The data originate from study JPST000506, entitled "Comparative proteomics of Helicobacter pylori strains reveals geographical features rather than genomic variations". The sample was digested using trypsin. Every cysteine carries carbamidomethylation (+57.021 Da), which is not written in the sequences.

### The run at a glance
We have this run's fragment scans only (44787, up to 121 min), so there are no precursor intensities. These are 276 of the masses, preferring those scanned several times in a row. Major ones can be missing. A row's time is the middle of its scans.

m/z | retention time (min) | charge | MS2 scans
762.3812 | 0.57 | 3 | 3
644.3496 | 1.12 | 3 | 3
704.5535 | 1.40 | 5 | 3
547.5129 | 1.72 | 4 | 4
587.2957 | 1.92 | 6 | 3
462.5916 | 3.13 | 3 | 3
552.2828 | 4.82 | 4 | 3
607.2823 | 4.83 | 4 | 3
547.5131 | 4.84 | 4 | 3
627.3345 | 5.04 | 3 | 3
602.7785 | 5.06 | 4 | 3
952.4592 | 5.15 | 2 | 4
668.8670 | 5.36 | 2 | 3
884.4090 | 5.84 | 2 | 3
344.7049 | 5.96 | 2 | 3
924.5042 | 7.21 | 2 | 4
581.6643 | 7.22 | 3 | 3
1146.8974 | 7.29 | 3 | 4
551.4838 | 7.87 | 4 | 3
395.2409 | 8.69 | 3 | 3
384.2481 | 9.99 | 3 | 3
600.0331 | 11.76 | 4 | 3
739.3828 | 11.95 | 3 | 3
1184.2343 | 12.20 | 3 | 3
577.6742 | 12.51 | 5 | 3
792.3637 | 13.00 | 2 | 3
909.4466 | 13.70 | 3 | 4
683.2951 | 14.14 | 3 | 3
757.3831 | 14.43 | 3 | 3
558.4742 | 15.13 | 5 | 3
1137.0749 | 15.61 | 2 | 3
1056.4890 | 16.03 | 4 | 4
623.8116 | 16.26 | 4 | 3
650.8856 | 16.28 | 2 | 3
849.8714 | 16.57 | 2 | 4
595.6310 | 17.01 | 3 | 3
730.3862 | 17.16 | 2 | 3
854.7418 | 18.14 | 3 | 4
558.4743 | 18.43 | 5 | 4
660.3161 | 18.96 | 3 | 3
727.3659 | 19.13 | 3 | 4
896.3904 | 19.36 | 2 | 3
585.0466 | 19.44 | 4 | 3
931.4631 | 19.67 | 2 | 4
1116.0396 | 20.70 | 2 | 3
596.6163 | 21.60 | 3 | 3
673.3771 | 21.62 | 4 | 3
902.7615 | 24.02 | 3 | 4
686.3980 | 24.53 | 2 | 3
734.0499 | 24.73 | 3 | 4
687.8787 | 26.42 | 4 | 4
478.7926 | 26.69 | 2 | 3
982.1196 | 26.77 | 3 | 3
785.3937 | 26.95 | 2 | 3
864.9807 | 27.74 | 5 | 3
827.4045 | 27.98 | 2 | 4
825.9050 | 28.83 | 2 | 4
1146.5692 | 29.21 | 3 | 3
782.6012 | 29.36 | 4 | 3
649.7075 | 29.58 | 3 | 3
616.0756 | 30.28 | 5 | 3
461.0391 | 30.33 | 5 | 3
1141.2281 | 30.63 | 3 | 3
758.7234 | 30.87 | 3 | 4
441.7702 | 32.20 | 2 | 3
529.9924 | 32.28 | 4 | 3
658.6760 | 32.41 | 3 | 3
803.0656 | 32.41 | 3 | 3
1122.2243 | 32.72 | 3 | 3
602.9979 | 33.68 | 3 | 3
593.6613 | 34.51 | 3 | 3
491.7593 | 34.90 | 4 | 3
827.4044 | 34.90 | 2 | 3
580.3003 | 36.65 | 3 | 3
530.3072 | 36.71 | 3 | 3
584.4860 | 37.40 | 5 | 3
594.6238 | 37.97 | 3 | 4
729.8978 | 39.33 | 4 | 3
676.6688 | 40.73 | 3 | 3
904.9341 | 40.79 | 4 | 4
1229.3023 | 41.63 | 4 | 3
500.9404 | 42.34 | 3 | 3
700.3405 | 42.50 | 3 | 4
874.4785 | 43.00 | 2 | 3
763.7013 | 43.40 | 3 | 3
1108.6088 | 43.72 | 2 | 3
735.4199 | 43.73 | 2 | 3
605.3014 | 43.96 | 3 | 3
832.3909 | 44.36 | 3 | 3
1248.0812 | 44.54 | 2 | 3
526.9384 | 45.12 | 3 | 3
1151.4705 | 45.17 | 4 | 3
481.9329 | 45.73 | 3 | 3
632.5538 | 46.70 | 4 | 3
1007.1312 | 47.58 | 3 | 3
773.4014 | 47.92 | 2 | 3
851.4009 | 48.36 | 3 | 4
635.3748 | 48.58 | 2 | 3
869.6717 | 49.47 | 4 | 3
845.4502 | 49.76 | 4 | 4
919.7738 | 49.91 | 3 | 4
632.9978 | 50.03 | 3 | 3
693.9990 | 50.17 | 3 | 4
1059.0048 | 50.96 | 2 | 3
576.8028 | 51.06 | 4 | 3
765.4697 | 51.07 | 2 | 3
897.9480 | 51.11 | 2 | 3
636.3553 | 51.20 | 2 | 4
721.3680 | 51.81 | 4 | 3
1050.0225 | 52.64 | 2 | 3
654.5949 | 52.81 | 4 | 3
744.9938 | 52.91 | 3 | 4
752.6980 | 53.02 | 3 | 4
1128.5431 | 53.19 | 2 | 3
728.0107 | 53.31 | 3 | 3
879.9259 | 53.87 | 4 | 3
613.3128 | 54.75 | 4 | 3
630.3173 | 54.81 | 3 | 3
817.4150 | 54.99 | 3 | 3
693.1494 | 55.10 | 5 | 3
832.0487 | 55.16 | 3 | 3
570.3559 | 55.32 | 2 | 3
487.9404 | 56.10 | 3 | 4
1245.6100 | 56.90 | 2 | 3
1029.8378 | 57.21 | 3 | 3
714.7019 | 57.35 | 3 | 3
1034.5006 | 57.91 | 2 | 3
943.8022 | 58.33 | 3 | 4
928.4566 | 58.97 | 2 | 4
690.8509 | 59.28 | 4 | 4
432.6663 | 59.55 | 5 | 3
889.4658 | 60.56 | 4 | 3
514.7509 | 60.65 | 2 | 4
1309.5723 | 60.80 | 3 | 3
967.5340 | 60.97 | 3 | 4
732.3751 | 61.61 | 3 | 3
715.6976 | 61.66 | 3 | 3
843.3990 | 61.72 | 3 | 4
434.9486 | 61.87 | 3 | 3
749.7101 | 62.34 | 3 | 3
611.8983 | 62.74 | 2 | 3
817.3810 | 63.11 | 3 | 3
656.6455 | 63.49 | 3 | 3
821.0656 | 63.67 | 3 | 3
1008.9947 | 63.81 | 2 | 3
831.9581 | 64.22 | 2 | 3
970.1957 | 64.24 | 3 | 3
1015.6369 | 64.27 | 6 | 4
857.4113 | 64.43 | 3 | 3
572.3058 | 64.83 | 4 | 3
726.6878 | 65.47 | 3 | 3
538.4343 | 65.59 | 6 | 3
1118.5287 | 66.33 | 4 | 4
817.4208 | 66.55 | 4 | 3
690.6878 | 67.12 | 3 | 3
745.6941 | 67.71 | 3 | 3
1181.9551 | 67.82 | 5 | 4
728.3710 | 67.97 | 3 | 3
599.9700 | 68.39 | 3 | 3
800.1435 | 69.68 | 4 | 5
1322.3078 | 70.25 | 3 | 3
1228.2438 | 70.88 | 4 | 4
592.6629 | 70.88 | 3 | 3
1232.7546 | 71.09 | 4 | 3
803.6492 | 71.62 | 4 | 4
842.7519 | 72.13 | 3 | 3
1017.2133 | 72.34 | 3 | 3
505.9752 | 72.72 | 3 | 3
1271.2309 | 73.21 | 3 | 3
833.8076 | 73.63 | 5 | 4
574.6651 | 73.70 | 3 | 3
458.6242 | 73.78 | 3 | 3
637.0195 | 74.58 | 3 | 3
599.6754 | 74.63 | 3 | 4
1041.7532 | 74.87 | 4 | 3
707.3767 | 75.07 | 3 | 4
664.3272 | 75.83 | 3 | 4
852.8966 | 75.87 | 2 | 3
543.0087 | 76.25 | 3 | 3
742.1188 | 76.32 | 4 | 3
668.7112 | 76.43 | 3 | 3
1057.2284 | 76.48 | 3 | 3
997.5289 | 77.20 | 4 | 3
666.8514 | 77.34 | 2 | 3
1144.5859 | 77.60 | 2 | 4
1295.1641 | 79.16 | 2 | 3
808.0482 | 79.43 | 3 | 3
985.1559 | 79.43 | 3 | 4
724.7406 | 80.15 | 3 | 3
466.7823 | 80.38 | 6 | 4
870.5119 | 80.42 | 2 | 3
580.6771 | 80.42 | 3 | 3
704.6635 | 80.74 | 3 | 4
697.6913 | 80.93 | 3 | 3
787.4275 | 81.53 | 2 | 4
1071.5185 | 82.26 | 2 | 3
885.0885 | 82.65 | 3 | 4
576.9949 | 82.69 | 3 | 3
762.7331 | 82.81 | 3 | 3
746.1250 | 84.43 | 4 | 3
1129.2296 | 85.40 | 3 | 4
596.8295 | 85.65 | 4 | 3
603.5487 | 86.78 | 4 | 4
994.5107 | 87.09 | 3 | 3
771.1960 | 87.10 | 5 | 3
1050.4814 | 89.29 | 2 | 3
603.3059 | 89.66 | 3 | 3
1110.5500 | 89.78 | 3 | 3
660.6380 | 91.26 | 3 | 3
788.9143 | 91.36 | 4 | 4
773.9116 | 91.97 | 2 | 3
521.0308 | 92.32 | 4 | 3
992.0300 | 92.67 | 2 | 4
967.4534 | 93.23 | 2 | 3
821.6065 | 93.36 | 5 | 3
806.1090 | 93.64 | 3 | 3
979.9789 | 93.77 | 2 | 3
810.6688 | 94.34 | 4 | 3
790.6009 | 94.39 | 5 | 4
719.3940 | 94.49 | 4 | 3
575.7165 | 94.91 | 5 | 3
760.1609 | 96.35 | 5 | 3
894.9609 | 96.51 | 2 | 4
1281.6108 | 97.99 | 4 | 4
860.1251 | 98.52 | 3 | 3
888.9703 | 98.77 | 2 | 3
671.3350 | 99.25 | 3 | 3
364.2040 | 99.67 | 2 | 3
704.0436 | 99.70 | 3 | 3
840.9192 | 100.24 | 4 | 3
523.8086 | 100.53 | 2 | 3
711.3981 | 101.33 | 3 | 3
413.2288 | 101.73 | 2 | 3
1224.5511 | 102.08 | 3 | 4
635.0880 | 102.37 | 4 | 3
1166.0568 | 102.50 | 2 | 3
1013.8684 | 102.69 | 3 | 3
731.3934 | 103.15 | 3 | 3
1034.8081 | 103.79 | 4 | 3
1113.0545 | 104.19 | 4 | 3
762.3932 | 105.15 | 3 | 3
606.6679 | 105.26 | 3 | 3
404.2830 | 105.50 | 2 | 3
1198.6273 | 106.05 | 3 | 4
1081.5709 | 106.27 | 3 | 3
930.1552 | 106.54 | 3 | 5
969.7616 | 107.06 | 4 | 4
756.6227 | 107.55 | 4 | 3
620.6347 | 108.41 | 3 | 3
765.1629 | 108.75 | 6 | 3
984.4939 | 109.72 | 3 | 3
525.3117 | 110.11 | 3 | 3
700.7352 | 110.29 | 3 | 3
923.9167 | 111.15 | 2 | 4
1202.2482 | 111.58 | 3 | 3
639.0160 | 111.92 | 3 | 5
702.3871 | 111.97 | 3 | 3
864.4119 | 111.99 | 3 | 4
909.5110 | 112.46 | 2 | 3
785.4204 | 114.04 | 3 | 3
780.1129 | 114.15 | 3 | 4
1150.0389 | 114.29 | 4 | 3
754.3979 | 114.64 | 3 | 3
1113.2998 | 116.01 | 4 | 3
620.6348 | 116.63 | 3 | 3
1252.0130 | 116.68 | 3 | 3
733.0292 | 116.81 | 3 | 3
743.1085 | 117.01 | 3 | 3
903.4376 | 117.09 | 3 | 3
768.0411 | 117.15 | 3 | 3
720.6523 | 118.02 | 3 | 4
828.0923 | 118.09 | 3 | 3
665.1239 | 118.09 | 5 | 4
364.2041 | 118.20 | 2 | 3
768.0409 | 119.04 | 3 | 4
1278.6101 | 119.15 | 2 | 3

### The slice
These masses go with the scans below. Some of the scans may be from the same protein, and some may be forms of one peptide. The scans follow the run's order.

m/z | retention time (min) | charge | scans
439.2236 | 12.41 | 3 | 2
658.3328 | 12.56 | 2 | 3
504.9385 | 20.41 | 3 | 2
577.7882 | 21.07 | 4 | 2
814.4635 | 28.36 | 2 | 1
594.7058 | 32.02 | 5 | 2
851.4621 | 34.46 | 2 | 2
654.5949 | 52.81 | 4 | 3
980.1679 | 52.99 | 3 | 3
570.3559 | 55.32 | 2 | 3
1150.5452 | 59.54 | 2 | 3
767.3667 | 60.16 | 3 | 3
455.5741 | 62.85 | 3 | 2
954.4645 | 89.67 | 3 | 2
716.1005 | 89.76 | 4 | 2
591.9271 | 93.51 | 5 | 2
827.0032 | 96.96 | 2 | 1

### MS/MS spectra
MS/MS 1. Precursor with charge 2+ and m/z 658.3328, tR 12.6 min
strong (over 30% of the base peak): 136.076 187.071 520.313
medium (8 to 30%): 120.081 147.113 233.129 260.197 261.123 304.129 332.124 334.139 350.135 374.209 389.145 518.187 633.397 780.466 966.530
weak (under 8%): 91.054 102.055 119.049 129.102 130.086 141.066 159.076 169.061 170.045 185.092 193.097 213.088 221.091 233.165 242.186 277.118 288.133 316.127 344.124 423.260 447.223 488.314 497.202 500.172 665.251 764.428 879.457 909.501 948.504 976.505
Annotation:
m/z 102.06: a1
m/z 120.08: imm. F
m/z 129.10: y1-H2O
m/z 130.09: y1-NH3
m/z 136.08: imm. Y
m/z 147.11: y1
m/z 159.08: a2
m/z 169.06: b2-H2O
m/z 187.07: b2
m/z 193.10: int(GY-CO)
m/z 221.09: int(GY)
m/z 233.13: int(PY-CO)
m/z 242.19: y2-H2O
m/z 260.20: y2
m/z 261.12: int(PY)
m/z 277.12: int(EF)
m/z 316.13: int(GEF-H2O)
m/z 332.12: b3-H2O
m/z 334.14: int(GEF)
m/z 350.14: b3
m/z 374.21: int(IPY)
m/z 389.15: b4-H2O
m/z 423.26: y3
m/z 447.22: int(GEFI)
m/z 497.20: int(YGEF)
m/z 518.19: b5-H2O
m/z 520.31: y4
m/z 633.40: y5
m/z 665.25: b6-H2O
m/z 780.47: y6
m/z 909.50: y7
m/z 966.53: y8
Best hit: EGYGEFIPYIK (prob. 99%)

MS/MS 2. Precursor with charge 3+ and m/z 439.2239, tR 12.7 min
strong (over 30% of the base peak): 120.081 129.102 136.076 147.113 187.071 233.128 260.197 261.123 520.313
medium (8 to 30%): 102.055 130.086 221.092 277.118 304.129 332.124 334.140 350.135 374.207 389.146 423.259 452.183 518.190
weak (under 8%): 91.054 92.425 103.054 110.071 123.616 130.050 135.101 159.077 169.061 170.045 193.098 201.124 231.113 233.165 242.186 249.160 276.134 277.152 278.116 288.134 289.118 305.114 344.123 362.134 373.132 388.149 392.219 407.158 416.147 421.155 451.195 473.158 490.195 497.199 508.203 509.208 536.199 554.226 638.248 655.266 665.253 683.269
The same neutral mass as scan 1, in a different charge state and at about the same time. The peaks in common include scan 1's b2, b3, y1, y2, y3 and y4.
Annotation:
m/z 102.06: a1
m/z 120.08: imm. F
m/z 129.10: y1-H2O
m/z 130.09: y1-NH3
m/z 136.08: imm. Y
m/z 147.11: y1
m/z 159.08: a2
m/z 169.06: b2-H2O
m/z 187.07: b2
m/z 193.10: int(GY-CO)
m/z 221.09: int(GY)
m/z 233.13: int(PY-CO)
m/z 242.19: y2-H2O
m/z 249.16: int(YI-CO)
m/z 260.20: y2
m/z 261.12: int(PY)
m/z 277.12: int(EF)
m/z 277.15: int(YI)
m/z 278.12: int(GYG)
m/z 332.12: b3-H2O
m/z 334.14: int(GEF)
m/z 350.14: b3
m/z 374.21: int(IPY)
m/z 389.15: b4-H2O
m/z 407.16: b4
m/z 423.26: y3
m/z 497.20: int(YGEF)
m/z 508.20: a5
m/z 518.19: b5-H2O
m/z 520.31: y4
m/z 536.20: b5
m/z 655.27: a6
m/z 665.25: b6-H2O
m/z 683.27: b6
Best hit: EGYGEFIPYIK (prob. 99%)

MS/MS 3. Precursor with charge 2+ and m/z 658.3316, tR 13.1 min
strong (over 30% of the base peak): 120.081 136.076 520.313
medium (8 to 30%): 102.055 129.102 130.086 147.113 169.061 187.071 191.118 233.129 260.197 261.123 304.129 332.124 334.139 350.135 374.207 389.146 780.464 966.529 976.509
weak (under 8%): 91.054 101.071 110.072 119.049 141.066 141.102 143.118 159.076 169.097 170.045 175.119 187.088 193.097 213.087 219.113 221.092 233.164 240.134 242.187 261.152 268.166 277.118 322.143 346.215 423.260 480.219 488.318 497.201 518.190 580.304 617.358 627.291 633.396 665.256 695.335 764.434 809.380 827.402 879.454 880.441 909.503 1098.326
Same neutral mass as scan 2, at another charge and at about the same time. The peaks in common include that scan's b2, b3, y1, y2, y3 and y4.
Annotation:
m/z 102.06: a1
m/z 120.08: imm. F
m/z 129.10: y1-H2O
m/z 130.09: y1-NH3
m/z 136.08: imm. Y
m/z 147.11: y1
m/z 159.08: a2
m/z 169.06: b2-H2O
m/z 187.07: b2
m/z 193.10: int(GY-CO)
m/z 221.09: int(GY)
m/z 233.13: int(PY-CO)
m/z 242.19: y2-H2O
m/z 260.20: y2
m/z 261.12: int(PY)
m/z 277.12: int(EF)
m/z 322.14: a3
m/z 332.12: b3-H2O
m/z 334.14: int(GEF)
m/z 350.14: b3
m/z 374.21: int(IPY)
m/z 389.15: b4-H2O
m/z 423.26: y3
m/z 497.20: int(YGEF)
m/z 518.19: b5-H2O
m/z 520.31: y4
m/z 633.40: y5
m/z 665.26: b6-H2O
m/z 780.46: y6
m/z 909.50: y7
m/z 966.53: y8
Best hit: EGYGEFIPYIK (prob. 99%)

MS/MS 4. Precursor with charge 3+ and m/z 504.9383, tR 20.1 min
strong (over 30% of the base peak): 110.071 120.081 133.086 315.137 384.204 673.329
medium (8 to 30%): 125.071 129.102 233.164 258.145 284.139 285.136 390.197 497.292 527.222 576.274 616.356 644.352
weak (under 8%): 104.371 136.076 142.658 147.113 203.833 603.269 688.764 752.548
Annotation:
m/z 110.07: imm. H
m/z 120.08: imm. F
m/z 129.10: y1-H2O
m/z 147.11: y1
m/z 233.16: a2
m/z 258.15: y2-H2O
m/z 284.14: int(PW)
m/z 285.14: int(HF)
m/z 384.20: int(FVH)
m/z 390.20: y3
m/z 497.29: b4
m/z 527.22: int(PWNE)
m/z 576.27: y4
m/z 616.36: a5
m/z 644.35: b5
m/z 673.33: y5
Best hit: IFVHFPVPWNEK (prob. 99%)

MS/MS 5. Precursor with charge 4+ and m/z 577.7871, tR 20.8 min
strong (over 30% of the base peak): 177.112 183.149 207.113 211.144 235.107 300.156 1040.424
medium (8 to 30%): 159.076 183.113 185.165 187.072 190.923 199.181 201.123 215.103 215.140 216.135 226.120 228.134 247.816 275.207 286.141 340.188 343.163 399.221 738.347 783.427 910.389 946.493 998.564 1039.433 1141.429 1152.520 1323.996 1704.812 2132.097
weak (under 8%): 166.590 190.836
Annotation:
m/z 201.12: a2
m/z 738.35: y5
m/z 783.43: b7
m/z 910.39: y7
m/z 946.49: b8
m/z 1039.43: y8
m/z 1040.42: y8 isotope
m/z 1152.52: y9
Best hit: LDSKPLEYPLIEGDFCFHK (prob. 90%)

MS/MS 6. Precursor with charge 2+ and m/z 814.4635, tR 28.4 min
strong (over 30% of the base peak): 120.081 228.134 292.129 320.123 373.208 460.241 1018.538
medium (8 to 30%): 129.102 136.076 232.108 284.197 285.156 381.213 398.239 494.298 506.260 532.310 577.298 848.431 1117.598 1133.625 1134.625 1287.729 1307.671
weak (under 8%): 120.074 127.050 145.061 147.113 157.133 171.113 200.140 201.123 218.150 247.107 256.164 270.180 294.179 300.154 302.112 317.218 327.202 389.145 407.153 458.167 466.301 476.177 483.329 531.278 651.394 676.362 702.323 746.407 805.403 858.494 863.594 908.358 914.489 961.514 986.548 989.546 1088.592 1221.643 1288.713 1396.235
Annotation:
m/z 129.10: y1-H2O
m/z 147.11: y1
m/z 200.14: a2
m/z 201.12: y2-NH3
m/z 218.15: y2
m/z 228.13: b2
m/z 270.18: int(GLV)
m/z 284.20: int(IGL)
m/z 285.16: int(NIG)
m/z 317.22: y3
m/z 327.20: int(GLVG)
m/z 381.21: b4-NH3
m/z 398.24: b4
m/z 494.30: b5-NH3
m/z 532.31: y6
m/z 848.43: y9
m/z 961.51: y10
m/z 1018.54: y11
m/z 1117.60: y12
Best hit: LNIGLVGLGCVGSAVAK (prob. 99%)

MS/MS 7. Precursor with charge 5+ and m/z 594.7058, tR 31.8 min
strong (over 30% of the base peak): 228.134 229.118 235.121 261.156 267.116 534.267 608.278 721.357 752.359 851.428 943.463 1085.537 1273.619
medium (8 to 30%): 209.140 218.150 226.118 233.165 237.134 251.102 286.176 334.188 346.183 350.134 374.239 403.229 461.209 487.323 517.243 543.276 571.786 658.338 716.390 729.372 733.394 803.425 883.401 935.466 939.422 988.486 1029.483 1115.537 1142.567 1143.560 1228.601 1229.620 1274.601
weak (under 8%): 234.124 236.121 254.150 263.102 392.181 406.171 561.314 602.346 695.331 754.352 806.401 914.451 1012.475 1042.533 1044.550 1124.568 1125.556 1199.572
Annotation:
m/z 218.15: y2
m/z 229.12: b2
m/z 286.18: int(TAL)
m/z 334.19: int(PHV)
m/z 350.13: int(GYE)
m/z 392.18: b3
m/z 403.23: y4
m/z 534.27: y10-H2O^2+
m/z 543.28: y10^2+
m/z 571.79: b9^2+
m/z 695.33: y6
m/z 752.36: y7
m/z 851.43: y8
m/z 988.49: y9
m/z 1029.48: b8
m/z 1085.54: y10
m/z 1124.57: b9-H2O
m/z 1125.56: b9-H2O isotope
m/z 1142.57: b9
m/z 1143.56: b9 isotope
m/z 1199.57: y11
m/z 1273.62: b10
m/z 1274.60: b10 isotope
Best hit: IDYYLHHSLMLVTALNPHVGYENAAK (prob. 99%)

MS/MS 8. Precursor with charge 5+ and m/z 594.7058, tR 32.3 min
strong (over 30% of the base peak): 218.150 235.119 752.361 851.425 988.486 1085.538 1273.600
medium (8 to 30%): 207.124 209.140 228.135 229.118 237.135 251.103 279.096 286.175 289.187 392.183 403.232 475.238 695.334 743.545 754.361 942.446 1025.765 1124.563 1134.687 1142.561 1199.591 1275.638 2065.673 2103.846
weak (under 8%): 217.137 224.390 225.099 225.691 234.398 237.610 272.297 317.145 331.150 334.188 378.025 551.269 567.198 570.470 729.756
The same precursor as scan 7. Shared peaks include scan 7's y2, y4, y6, y7, y8, y9, y10 and y11.
Annotation:
m/z 207.12: int(PH-CO)
m/z 209.14: int(HV-CO)
m/z 218.15: y2
m/z 225.10: int(HS)
m/z 228.14: int(LN)
m/z 229.12: b2
m/z 235.12: int(PH)
m/z 237.14: int(HV)
m/z 251.10: int(DY-CO)
m/z 279.10: int(DY)
m/z 286.18: int(TAL)
m/z 289.19: y3
m/z 334.19: int(PHV)
m/z 392.18: b3
m/z 403.23: y4
m/z 475.24: int(LHHS)
m/z 551.27: int(YLHH)
m/z 695.33: y6
m/z 752.36: y7
m/z 851.43: y8
m/z 942.45: b7
m/z 988.49: y9
m/z 1085.54: y10
m/z 1124.56: b9-H2O
m/z 1142.56: b9
m/z 1199.59: y11
m/z 1273.60: b10
m/z 1275.64: b22-NH3^2+
Best hit: IDYYLHHSLMLVTALNPHVGYENAAK (prob. 99%)

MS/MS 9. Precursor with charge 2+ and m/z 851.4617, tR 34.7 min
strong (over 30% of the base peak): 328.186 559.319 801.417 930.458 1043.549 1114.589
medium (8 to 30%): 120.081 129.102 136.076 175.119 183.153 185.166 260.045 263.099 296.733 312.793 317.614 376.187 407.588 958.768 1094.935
Annotation:
m/z 120.08: imm. F
m/z 175.12: y1
m/z 185.17: a2
m/z 263.10: int(DF)
m/z 328.19: b3
m/z 376.19: int(LDF)
m/z 559.32: y5
m/z 801.42: y7
m/z 930.46: y8
m/z 1043.55: y9
m/z 1114.59: y10
Best hit: VLDFLALENQPTSVR (prob. 99%)

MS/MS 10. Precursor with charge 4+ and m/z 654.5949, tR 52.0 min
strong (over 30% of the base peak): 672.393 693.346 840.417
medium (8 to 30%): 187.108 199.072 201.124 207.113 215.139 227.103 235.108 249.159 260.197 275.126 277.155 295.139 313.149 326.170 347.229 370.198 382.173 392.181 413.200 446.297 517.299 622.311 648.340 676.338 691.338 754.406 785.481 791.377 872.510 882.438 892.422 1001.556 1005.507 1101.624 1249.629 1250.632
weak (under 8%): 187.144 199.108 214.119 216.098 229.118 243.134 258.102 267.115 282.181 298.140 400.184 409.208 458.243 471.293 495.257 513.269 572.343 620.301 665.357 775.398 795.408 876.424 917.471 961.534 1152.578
Annotation:
m/z 187.11: int(VS)
m/z 199.11: int(PE-CO)
m/z 201.12: int(LS)
m/z 207.11: int(SF-CO)
m/z 215.14: y4-NH3^2+
m/z 216.10: int(SQ)
m/z 227.10: int(PE)
m/z 229.12: b4-H2O^2+
m/z 235.11: int(SF)
m/z 249.16: int(LY-CO)
m/z 260.20: y2
m/z 275.13: b2
m/z 277.16: int(LY)
m/z 295.14: int(PSQ-H2O)
m/z 313.15: int(PSQ)
m/z 326.17: int(PEV)
m/z 347.23: y3
m/z 370.20: b3-H2O
m/z 392.18: int(YVE)
m/z 400.18: int(PSQS)
m/z 413.20: int(PEVS)
m/z 446.30: y4
m/z 513.27: int(PSQSL)
m/z 620.30: b11^2+
m/z 622.31: b5
m/z 665.36: a6
m/z 672.39: y6
m/z 676.34: int(PSQSLY)
m/z 693.35: b6
m/z 785.48: y7
m/z 840.42: b7
m/z 872.51: y8
m/z 1001.56: y9
Best hit: HHLSFAFPSQSLYVESLPEVSLK (prob. 99%)

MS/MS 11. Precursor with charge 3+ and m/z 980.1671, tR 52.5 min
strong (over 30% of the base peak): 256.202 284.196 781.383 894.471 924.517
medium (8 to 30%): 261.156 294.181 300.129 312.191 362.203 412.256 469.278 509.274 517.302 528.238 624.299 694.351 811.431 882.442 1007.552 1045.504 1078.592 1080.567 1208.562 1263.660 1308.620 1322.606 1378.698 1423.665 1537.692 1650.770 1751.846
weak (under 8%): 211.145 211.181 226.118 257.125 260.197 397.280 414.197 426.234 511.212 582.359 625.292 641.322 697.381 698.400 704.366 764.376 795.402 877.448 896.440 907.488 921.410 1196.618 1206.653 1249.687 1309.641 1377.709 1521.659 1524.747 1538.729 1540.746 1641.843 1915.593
Annotation: no assignments
Best hit: unassigned

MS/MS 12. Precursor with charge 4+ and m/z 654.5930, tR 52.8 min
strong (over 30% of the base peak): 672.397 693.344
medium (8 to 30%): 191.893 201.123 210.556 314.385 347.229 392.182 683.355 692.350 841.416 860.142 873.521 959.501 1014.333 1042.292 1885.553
Same precursor as scan 10. Recurring here: scan 10's b6, y3 and y6.
Annotation:
m/z 347.23: y3
m/z 392.18: int(YVE)
m/z 672.40: y6
m/z 693.34: b6
Best hit: HHLSFAFPSQSLYVESLPEVSLK (prob. 60%); or another sequence or form (prob. 40%)

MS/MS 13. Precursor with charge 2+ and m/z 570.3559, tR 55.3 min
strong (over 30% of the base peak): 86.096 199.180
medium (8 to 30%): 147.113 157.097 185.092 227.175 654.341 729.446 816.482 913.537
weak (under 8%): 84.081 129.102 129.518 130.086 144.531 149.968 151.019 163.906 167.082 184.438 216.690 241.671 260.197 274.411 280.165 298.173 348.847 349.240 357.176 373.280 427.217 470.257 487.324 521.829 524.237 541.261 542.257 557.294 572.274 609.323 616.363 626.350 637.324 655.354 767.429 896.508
Annotation:
m/z 84.08: imm. K-NH3
m/z 86.10: imm. L/I
m/z 129.10: y1-H2O
m/z 130.09: y1-NH3
m/z 147.11: y1
m/z 157.10: int(PS-CO)
m/z 167.08: int(PS-H2O)
m/z 185.09: int(PS)
m/z 199.18: a2
m/z 227.18: b2
m/z 260.20: y2
m/z 280.17: int(LPS-H2O)
m/z 298.17: int(LPS)
m/z 357.18: int(LEN)
m/z 373.28: y3
m/z 427.22: int(PSLE)
m/z 470.26: int(LENL)
m/z 487.32: y4
m/z 541.26: int(PSLEN)
m/z 542.26: int(PSLEN) isotope
m/z 616.36: y5
m/z 654.34: int(PSLENL)
m/z 655.35: int(PSLENL) isotope
m/z 729.45: y6
m/z 767.43: b7
m/z 816.48: y7
m/z 896.51: y8-NH3
m/z 913.54: y8
Best hit: LLPSLENLLK (prob. 99%)

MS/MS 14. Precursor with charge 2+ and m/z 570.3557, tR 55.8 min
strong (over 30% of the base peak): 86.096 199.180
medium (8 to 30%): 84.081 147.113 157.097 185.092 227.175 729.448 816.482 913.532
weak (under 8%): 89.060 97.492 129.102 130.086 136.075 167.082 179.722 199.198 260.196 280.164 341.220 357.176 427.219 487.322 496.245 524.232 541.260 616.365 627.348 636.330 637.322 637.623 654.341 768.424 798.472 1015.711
The same precursor as scan 13. The peaks in common include scan 13's b2, y1, y2, y4, y5, y6, y7 and y8.
Annotation:
m/z 84.08: imm. K-NH3
m/z 86.10: imm. L/I
m/z 129.10: y1-H2O
m/z 130.09: y1-NH3
m/z 147.11: y1
m/z 157.10: int(PS-CO)
m/z 167.08: int(PS-H2O)
m/z 185.09: int(PS)
m/z 199.18: a2
m/z 227.18: b2
m/z 260.20: y2
m/z 341.22: int(NLL)
m/z 357.18: int(LEN)
m/z 427.22: int(PSLE)
m/z 487.32: y4
m/z 541.26: int(PSLEN)
m/z 616.37: y5
m/z 654.34: int(PSLENL)
m/z 729.45: y6
m/z 798.47: y7-H2O
m/z 816.48: y7
m/z 913.53: y8
Best hit: LLPSLENLLK (prob. 99%)

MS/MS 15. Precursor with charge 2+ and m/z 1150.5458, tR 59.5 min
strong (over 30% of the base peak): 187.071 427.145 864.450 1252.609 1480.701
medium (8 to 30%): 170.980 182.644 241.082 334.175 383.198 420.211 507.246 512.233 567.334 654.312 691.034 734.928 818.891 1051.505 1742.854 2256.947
Annotation:
m/z 187.07: int(EG)
m/z 241.08: b2-H2O
m/z 334.18: int(GIY)
m/z 420.21: y4
m/z 427.15: b4-H2O
m/z 507.25: y5
m/z 654.31: y6
m/z 864.45: y8
m/z 1252.61: y12
m/z 1742.85: y16
Best hit: EEEGIYVDITTGEPLFSSADK (prob. 90%)

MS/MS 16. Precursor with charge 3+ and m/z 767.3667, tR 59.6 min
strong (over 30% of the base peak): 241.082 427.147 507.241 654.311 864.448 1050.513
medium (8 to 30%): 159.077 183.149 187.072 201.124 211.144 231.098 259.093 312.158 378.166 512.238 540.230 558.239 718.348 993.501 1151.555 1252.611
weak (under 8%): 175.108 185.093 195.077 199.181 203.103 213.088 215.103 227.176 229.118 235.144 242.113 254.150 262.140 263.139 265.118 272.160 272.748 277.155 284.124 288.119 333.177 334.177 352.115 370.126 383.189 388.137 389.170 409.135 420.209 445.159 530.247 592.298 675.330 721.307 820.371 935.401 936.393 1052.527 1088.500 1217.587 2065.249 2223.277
Same neutral mass as scan 15, in a different charge state and at about the same time. The peaks in common include scan 15's y4, y5, y6, y8 and y12.
Annotation:
m/z 159.08: int(TG)
m/z 175.11: int(TT-CO)
m/z 183.15: int(PL-CO)
m/z 185.09: int(TT-H2O)
m/z 187.07: int(EG)
m/z 201.12: int(DI-CO)
m/z 203.10: int(TT)
m/z 211.14: int(PL)
m/z 215.10: int(VD)
m/z 229.12: int(DI)
m/z 231.10: a2
m/z 235.14: int(YV-CO)
m/z 241.08: b2-H2O
m/z 259.09: b2
m/z 262.14: y2
m/z 263.14: int(YV)
m/z 277.16: int(IY)
m/z 284.12: int(GEP)
m/z 288.12: int(TGE)
m/z 333.18: y3
m/z 334.18: int(GIY)
m/z 370.13: b3-H2O
m/z 378.17: int(YVD)
m/z 388.14: b3
m/z 389.17: int(TTGE)
m/z 420.21: y4
m/z 427.15: b4-H2O
m/z 445.16: b4
m/z 507.24: y5
m/z 530.25: a5
m/z 540.23: b5-H2O
m/z 558.24: b5
m/z 654.31: y6
m/z 721.31: b6
m/z 820.37: b7
m/z 864.45: y8
m/z 935.40: b8
m/z 936.39: b8 isotope
m/z 993.50: y9
m/z 1050.51: y10
m/z 1151.56: y11
m/z 1252.61: y12
Best hit: EEEGIYVDITTGEPLFSSADK (prob. 99%)

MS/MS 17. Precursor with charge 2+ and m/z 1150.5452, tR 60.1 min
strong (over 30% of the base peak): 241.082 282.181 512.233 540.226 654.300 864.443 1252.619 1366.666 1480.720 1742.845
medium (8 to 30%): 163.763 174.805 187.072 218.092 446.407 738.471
Same precursor as scan 15. Shared peaks include that scan's y6, y8, y12 and y16.
Annotation:
m/z 187.07: int(EG)
m/z 241.08: b2-H2O
m/z 540.23: b5-H2O
m/z 654.30: y6
m/z 864.44: y8
m/z 1252.62: y12
m/z 1480.72: y14
m/z 1742.85: y16
Best hit: EEEGIYVDITTGEPLFSSADK (prob. 90%)

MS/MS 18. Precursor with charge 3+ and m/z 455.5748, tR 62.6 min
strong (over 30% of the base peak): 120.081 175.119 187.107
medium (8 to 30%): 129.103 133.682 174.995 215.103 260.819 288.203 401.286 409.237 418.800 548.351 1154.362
Annotation:
m/z 120.08: imm. F
m/z 175.12: y1
m/z 187.11: a2
m/z 215.10: b2
m/z 288.20: y2
m/z 401.29: y3
m/z 548.35: y4
Best hit: DVESISDAFLLR (prob. 90%)

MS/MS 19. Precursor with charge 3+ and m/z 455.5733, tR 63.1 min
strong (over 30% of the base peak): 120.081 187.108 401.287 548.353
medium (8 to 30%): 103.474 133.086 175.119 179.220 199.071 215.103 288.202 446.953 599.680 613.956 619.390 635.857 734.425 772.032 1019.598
The same precursor as scan 18. Recurring here: scan 18's b2, y1, y2, y3 and y4.
Annotation:
m/z 120.08: imm. F
m/z 175.12: y1
m/z 187.11: a2
m/z 215.10: b2
m/z 288.20: y2
m/z 401.29: y3
m/z 548.35: y4
m/z 619.39: y5
m/z 734.43: y6
Best hit: DVESISDAFLLR (prob. 99%)

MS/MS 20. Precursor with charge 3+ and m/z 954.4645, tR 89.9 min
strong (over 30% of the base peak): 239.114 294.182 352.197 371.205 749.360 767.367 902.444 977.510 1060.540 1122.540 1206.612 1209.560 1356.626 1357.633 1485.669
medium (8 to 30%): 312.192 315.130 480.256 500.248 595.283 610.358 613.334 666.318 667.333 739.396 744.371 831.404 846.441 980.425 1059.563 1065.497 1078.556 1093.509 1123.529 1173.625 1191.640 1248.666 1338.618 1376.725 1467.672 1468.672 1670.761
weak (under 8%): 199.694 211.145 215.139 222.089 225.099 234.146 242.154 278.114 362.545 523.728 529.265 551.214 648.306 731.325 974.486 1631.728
Annotation:
m/z 211.15: int(PL)
m/z 215.14: int(LT)
m/z 225.10: int(HS)
m/z 234.15: y2
m/z 239.11: b2
m/z 242.15: int(LQ)
m/z 294.18: int(TPL-H2O)
m/z 312.19: int(TPL)
m/z 315.13: int(QDA)
m/z 352.20: b3
m/z 371.21: y3
m/z 480.26: b4
m/z 500.25: y4
m/z 595.28: b5
m/z 610.36: int(PLTLGQ)
m/z 613.33: y5
m/z 648.31: b6-H2O
m/z 666.32: b6
m/z 667.33: b6 isotope
m/z 744.37: y6
m/z 749.36: b7-H2O
m/z 767.37: b7
m/z 831.40: y7
m/z 902.44: y8
m/z 977.51: b9
m/z 1060.54: b10-H2O
m/z 1065.50: y9
m/z 1078.56: b10
m/z 1122.54: y10
m/z 1123.53: y10 isotope
m/z 1173.63: b11-H2O
m/z 1191.64: b11
m/z 1209.56: y11
m/z 1248.67: b12
m/z 1338.62: y12-H2O
m/z 1356.63: y12
m/z 1357.63: y12 isotope
m/z 1376.73: b13
m/z 1467.67: y13-H2O
m/z 1468.67: y13-H2O isotope
m/z 1485.67: y13
m/z 1670.76: y15
Best hit: THLQDATPLTLGQEFSGYASMLEHSK (prob. 99%)

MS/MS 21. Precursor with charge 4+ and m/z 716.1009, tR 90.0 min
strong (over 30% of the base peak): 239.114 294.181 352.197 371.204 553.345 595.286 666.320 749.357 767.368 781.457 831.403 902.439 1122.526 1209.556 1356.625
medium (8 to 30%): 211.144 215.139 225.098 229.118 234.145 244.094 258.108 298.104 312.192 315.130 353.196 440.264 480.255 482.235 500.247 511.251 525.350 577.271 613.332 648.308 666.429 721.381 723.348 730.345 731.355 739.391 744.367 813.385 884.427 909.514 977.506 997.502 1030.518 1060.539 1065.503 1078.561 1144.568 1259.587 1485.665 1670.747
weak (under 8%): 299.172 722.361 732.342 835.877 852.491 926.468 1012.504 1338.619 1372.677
Same neutral mass as scan 20, at another charge and at about the same time. Recurring here: scan 20's y7, y8, y9, y10, y11, y12, y13 and y15.
Annotation:
m/z 211.14: int(PL)
m/z 215.14: int(LT)
m/z 225.10: int(HS)
m/z 234.15: y2
m/z 239.11: b2
m/z 244.09: int(QD)
m/z 258.11: int(QE)
m/z 294.18: int(TPL-H2O)
m/z 299.17: int(LGQ)
m/z 312.19: int(TPL)
m/z 315.13: int(QDA)
m/z 352.20: b3
m/z 353.20: y3-H2O
m/z 371.20: y3
m/z 480.26: b4
m/z 482.24: y4-H2O
m/z 500.25: y4
m/z 577.27: b5-H2O
m/z 595.29: b5
m/z 613.33: y5
m/z 648.31: b6-H2O
m/z 666.32: b6
m/z 744.37: y6
m/z 749.36: b7-H2O
m/z 767.37: b7
m/z 813.39: y7-H2O
m/z 831.40: y7
m/z 835.88: y15^2+
m/z 884.43: y8-H2O
m/z 902.44: y8
m/z 977.51: b9
m/z 1060.54: b10-H2O
m/z 1065.50: y9
m/z 1078.56: b10
m/z 1122.53: y10
m/z 1209.56: y11
m/z 1338.62: y12-H2O
m/z 1356.63: y12
m/z 1485.67: y13
m/z 1670.75: y15
Best hit: THLQDATPLTLGQEFSGYASMLEHSK (prob. 99%)

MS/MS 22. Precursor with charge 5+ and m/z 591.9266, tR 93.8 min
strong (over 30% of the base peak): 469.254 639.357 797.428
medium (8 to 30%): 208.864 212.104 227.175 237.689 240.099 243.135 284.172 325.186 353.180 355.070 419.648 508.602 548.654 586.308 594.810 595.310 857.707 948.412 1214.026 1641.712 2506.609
Annotation:
m/z 227.18: int(IL)
m/z 240.10: b2-NH3
m/z 243.14: int(LE)
m/z 284.17: y2
m/z 353.18: b3-NH3
m/z 469.25: y4
m/z 595.31: b5-NH3
m/z 639.36: y6
m/z 797.43: y8
Best hit: QQILESLEHLRELAIGGTAVGTGLNAHK (prob. 60%); or another sequence or form (prob. 40%)

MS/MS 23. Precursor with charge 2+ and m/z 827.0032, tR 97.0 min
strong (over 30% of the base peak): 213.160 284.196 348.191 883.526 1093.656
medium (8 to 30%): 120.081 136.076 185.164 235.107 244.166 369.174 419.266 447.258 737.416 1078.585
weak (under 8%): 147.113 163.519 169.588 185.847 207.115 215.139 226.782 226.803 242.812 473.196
Annotation:
m/z 136.08: imm. Y
m/z 147.11: y1
m/z 185.16: a2
m/z 207.12: int(AY-CO)
m/z 213.16: b2
m/z 235.11: int(AY)
m/z 284.20: b3
m/z 348.19: int(LAY)
m/z 369.17: int(PGVD)
m/z 419.27: a4
m/z 447.26: b4
m/z 883.53: y9
m/z 1093.66: y11
Best hit: VLAYIPIPGVDLAAIK (prob. 90%)

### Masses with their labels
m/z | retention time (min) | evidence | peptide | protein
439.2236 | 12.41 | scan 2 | EGYGEFIPYIK | msrAB
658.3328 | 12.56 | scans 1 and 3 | EGYGEFIPYIK | msrAB
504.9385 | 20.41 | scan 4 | IFVHFPVPWNEK | trmB
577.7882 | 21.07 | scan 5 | LDSKPLEYPLIEGDFCFHK | a variant or close relative of trmB
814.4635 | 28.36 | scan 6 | LNIGLVGLGCVGSAVAK | hom
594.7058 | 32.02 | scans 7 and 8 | IDYYLHHSLMLVTALNPHVGYENAAK | fumC
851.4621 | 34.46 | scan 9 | VLDFLALENQPTSVR | 16S rRNA (Adenine(1518)-N(6)/adenine(1519)-N(6))-dimethyltransferase RsmA (A0A2T6VPK8)
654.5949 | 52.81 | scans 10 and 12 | HHLSFAFPSQSLYVESLPEVSLK | HP_0415 (or a close relative)
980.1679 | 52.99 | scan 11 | no label | -
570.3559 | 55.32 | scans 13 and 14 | LLPSLENLLK | fumC
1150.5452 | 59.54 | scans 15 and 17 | EEEGIYVDITTGEPLFSSADK | msrAB
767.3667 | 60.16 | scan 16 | EEEGIYVDITTGEPLFSSADK | msrAB
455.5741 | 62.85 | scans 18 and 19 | DVESISDAFLLR | HP_0415 (or a close relative)
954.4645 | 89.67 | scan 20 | THLQDATPLTLGQEFSGYASMLEHSK | fumC
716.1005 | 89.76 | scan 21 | THLQDATPLTLGQEFSGYASMLEHSK | fumC
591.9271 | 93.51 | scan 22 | QQILESLEHLRELAIGGTAVGTGLNAHK (uncertain) | fumC, if the peptide is right
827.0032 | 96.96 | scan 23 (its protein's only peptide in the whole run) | VLAYIPIPGVDLAAIK | secY (rests on one peptide)

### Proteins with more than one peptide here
- Scans 1, 2, 3, 15, 16 and 17: 2 peptides of Peptide methionine sulfoxide reductase MsrA/MsrB (msrAB, Q9ZMK8). These scans cover residues 238-258 and 335-345 of its 359 residues.
- Scans 4 and 5: 2 peptides of tRNA (guanine-N(7)-)-methyltransferase (trmB, A0AAE7P7W1) or of its close relatives.
- Scans 7, 8, 13, 14, 20 and 21: 3 peptides of Fumarate hydratase class II (fumC, O25883). These scans cover residues 159-168, 186-211 and 397-422 of its 463 residues. Scan 22 may belong here too.
- Scans 10, 18 and 19: 2 peptides of Uncharacterized MscS family protein HP_0415 (HP_0415, O25170). These scans cover residues 148-159 and 596-618 of its 623 residues. Each could also come from a close relative. Scan 12 may belong here too.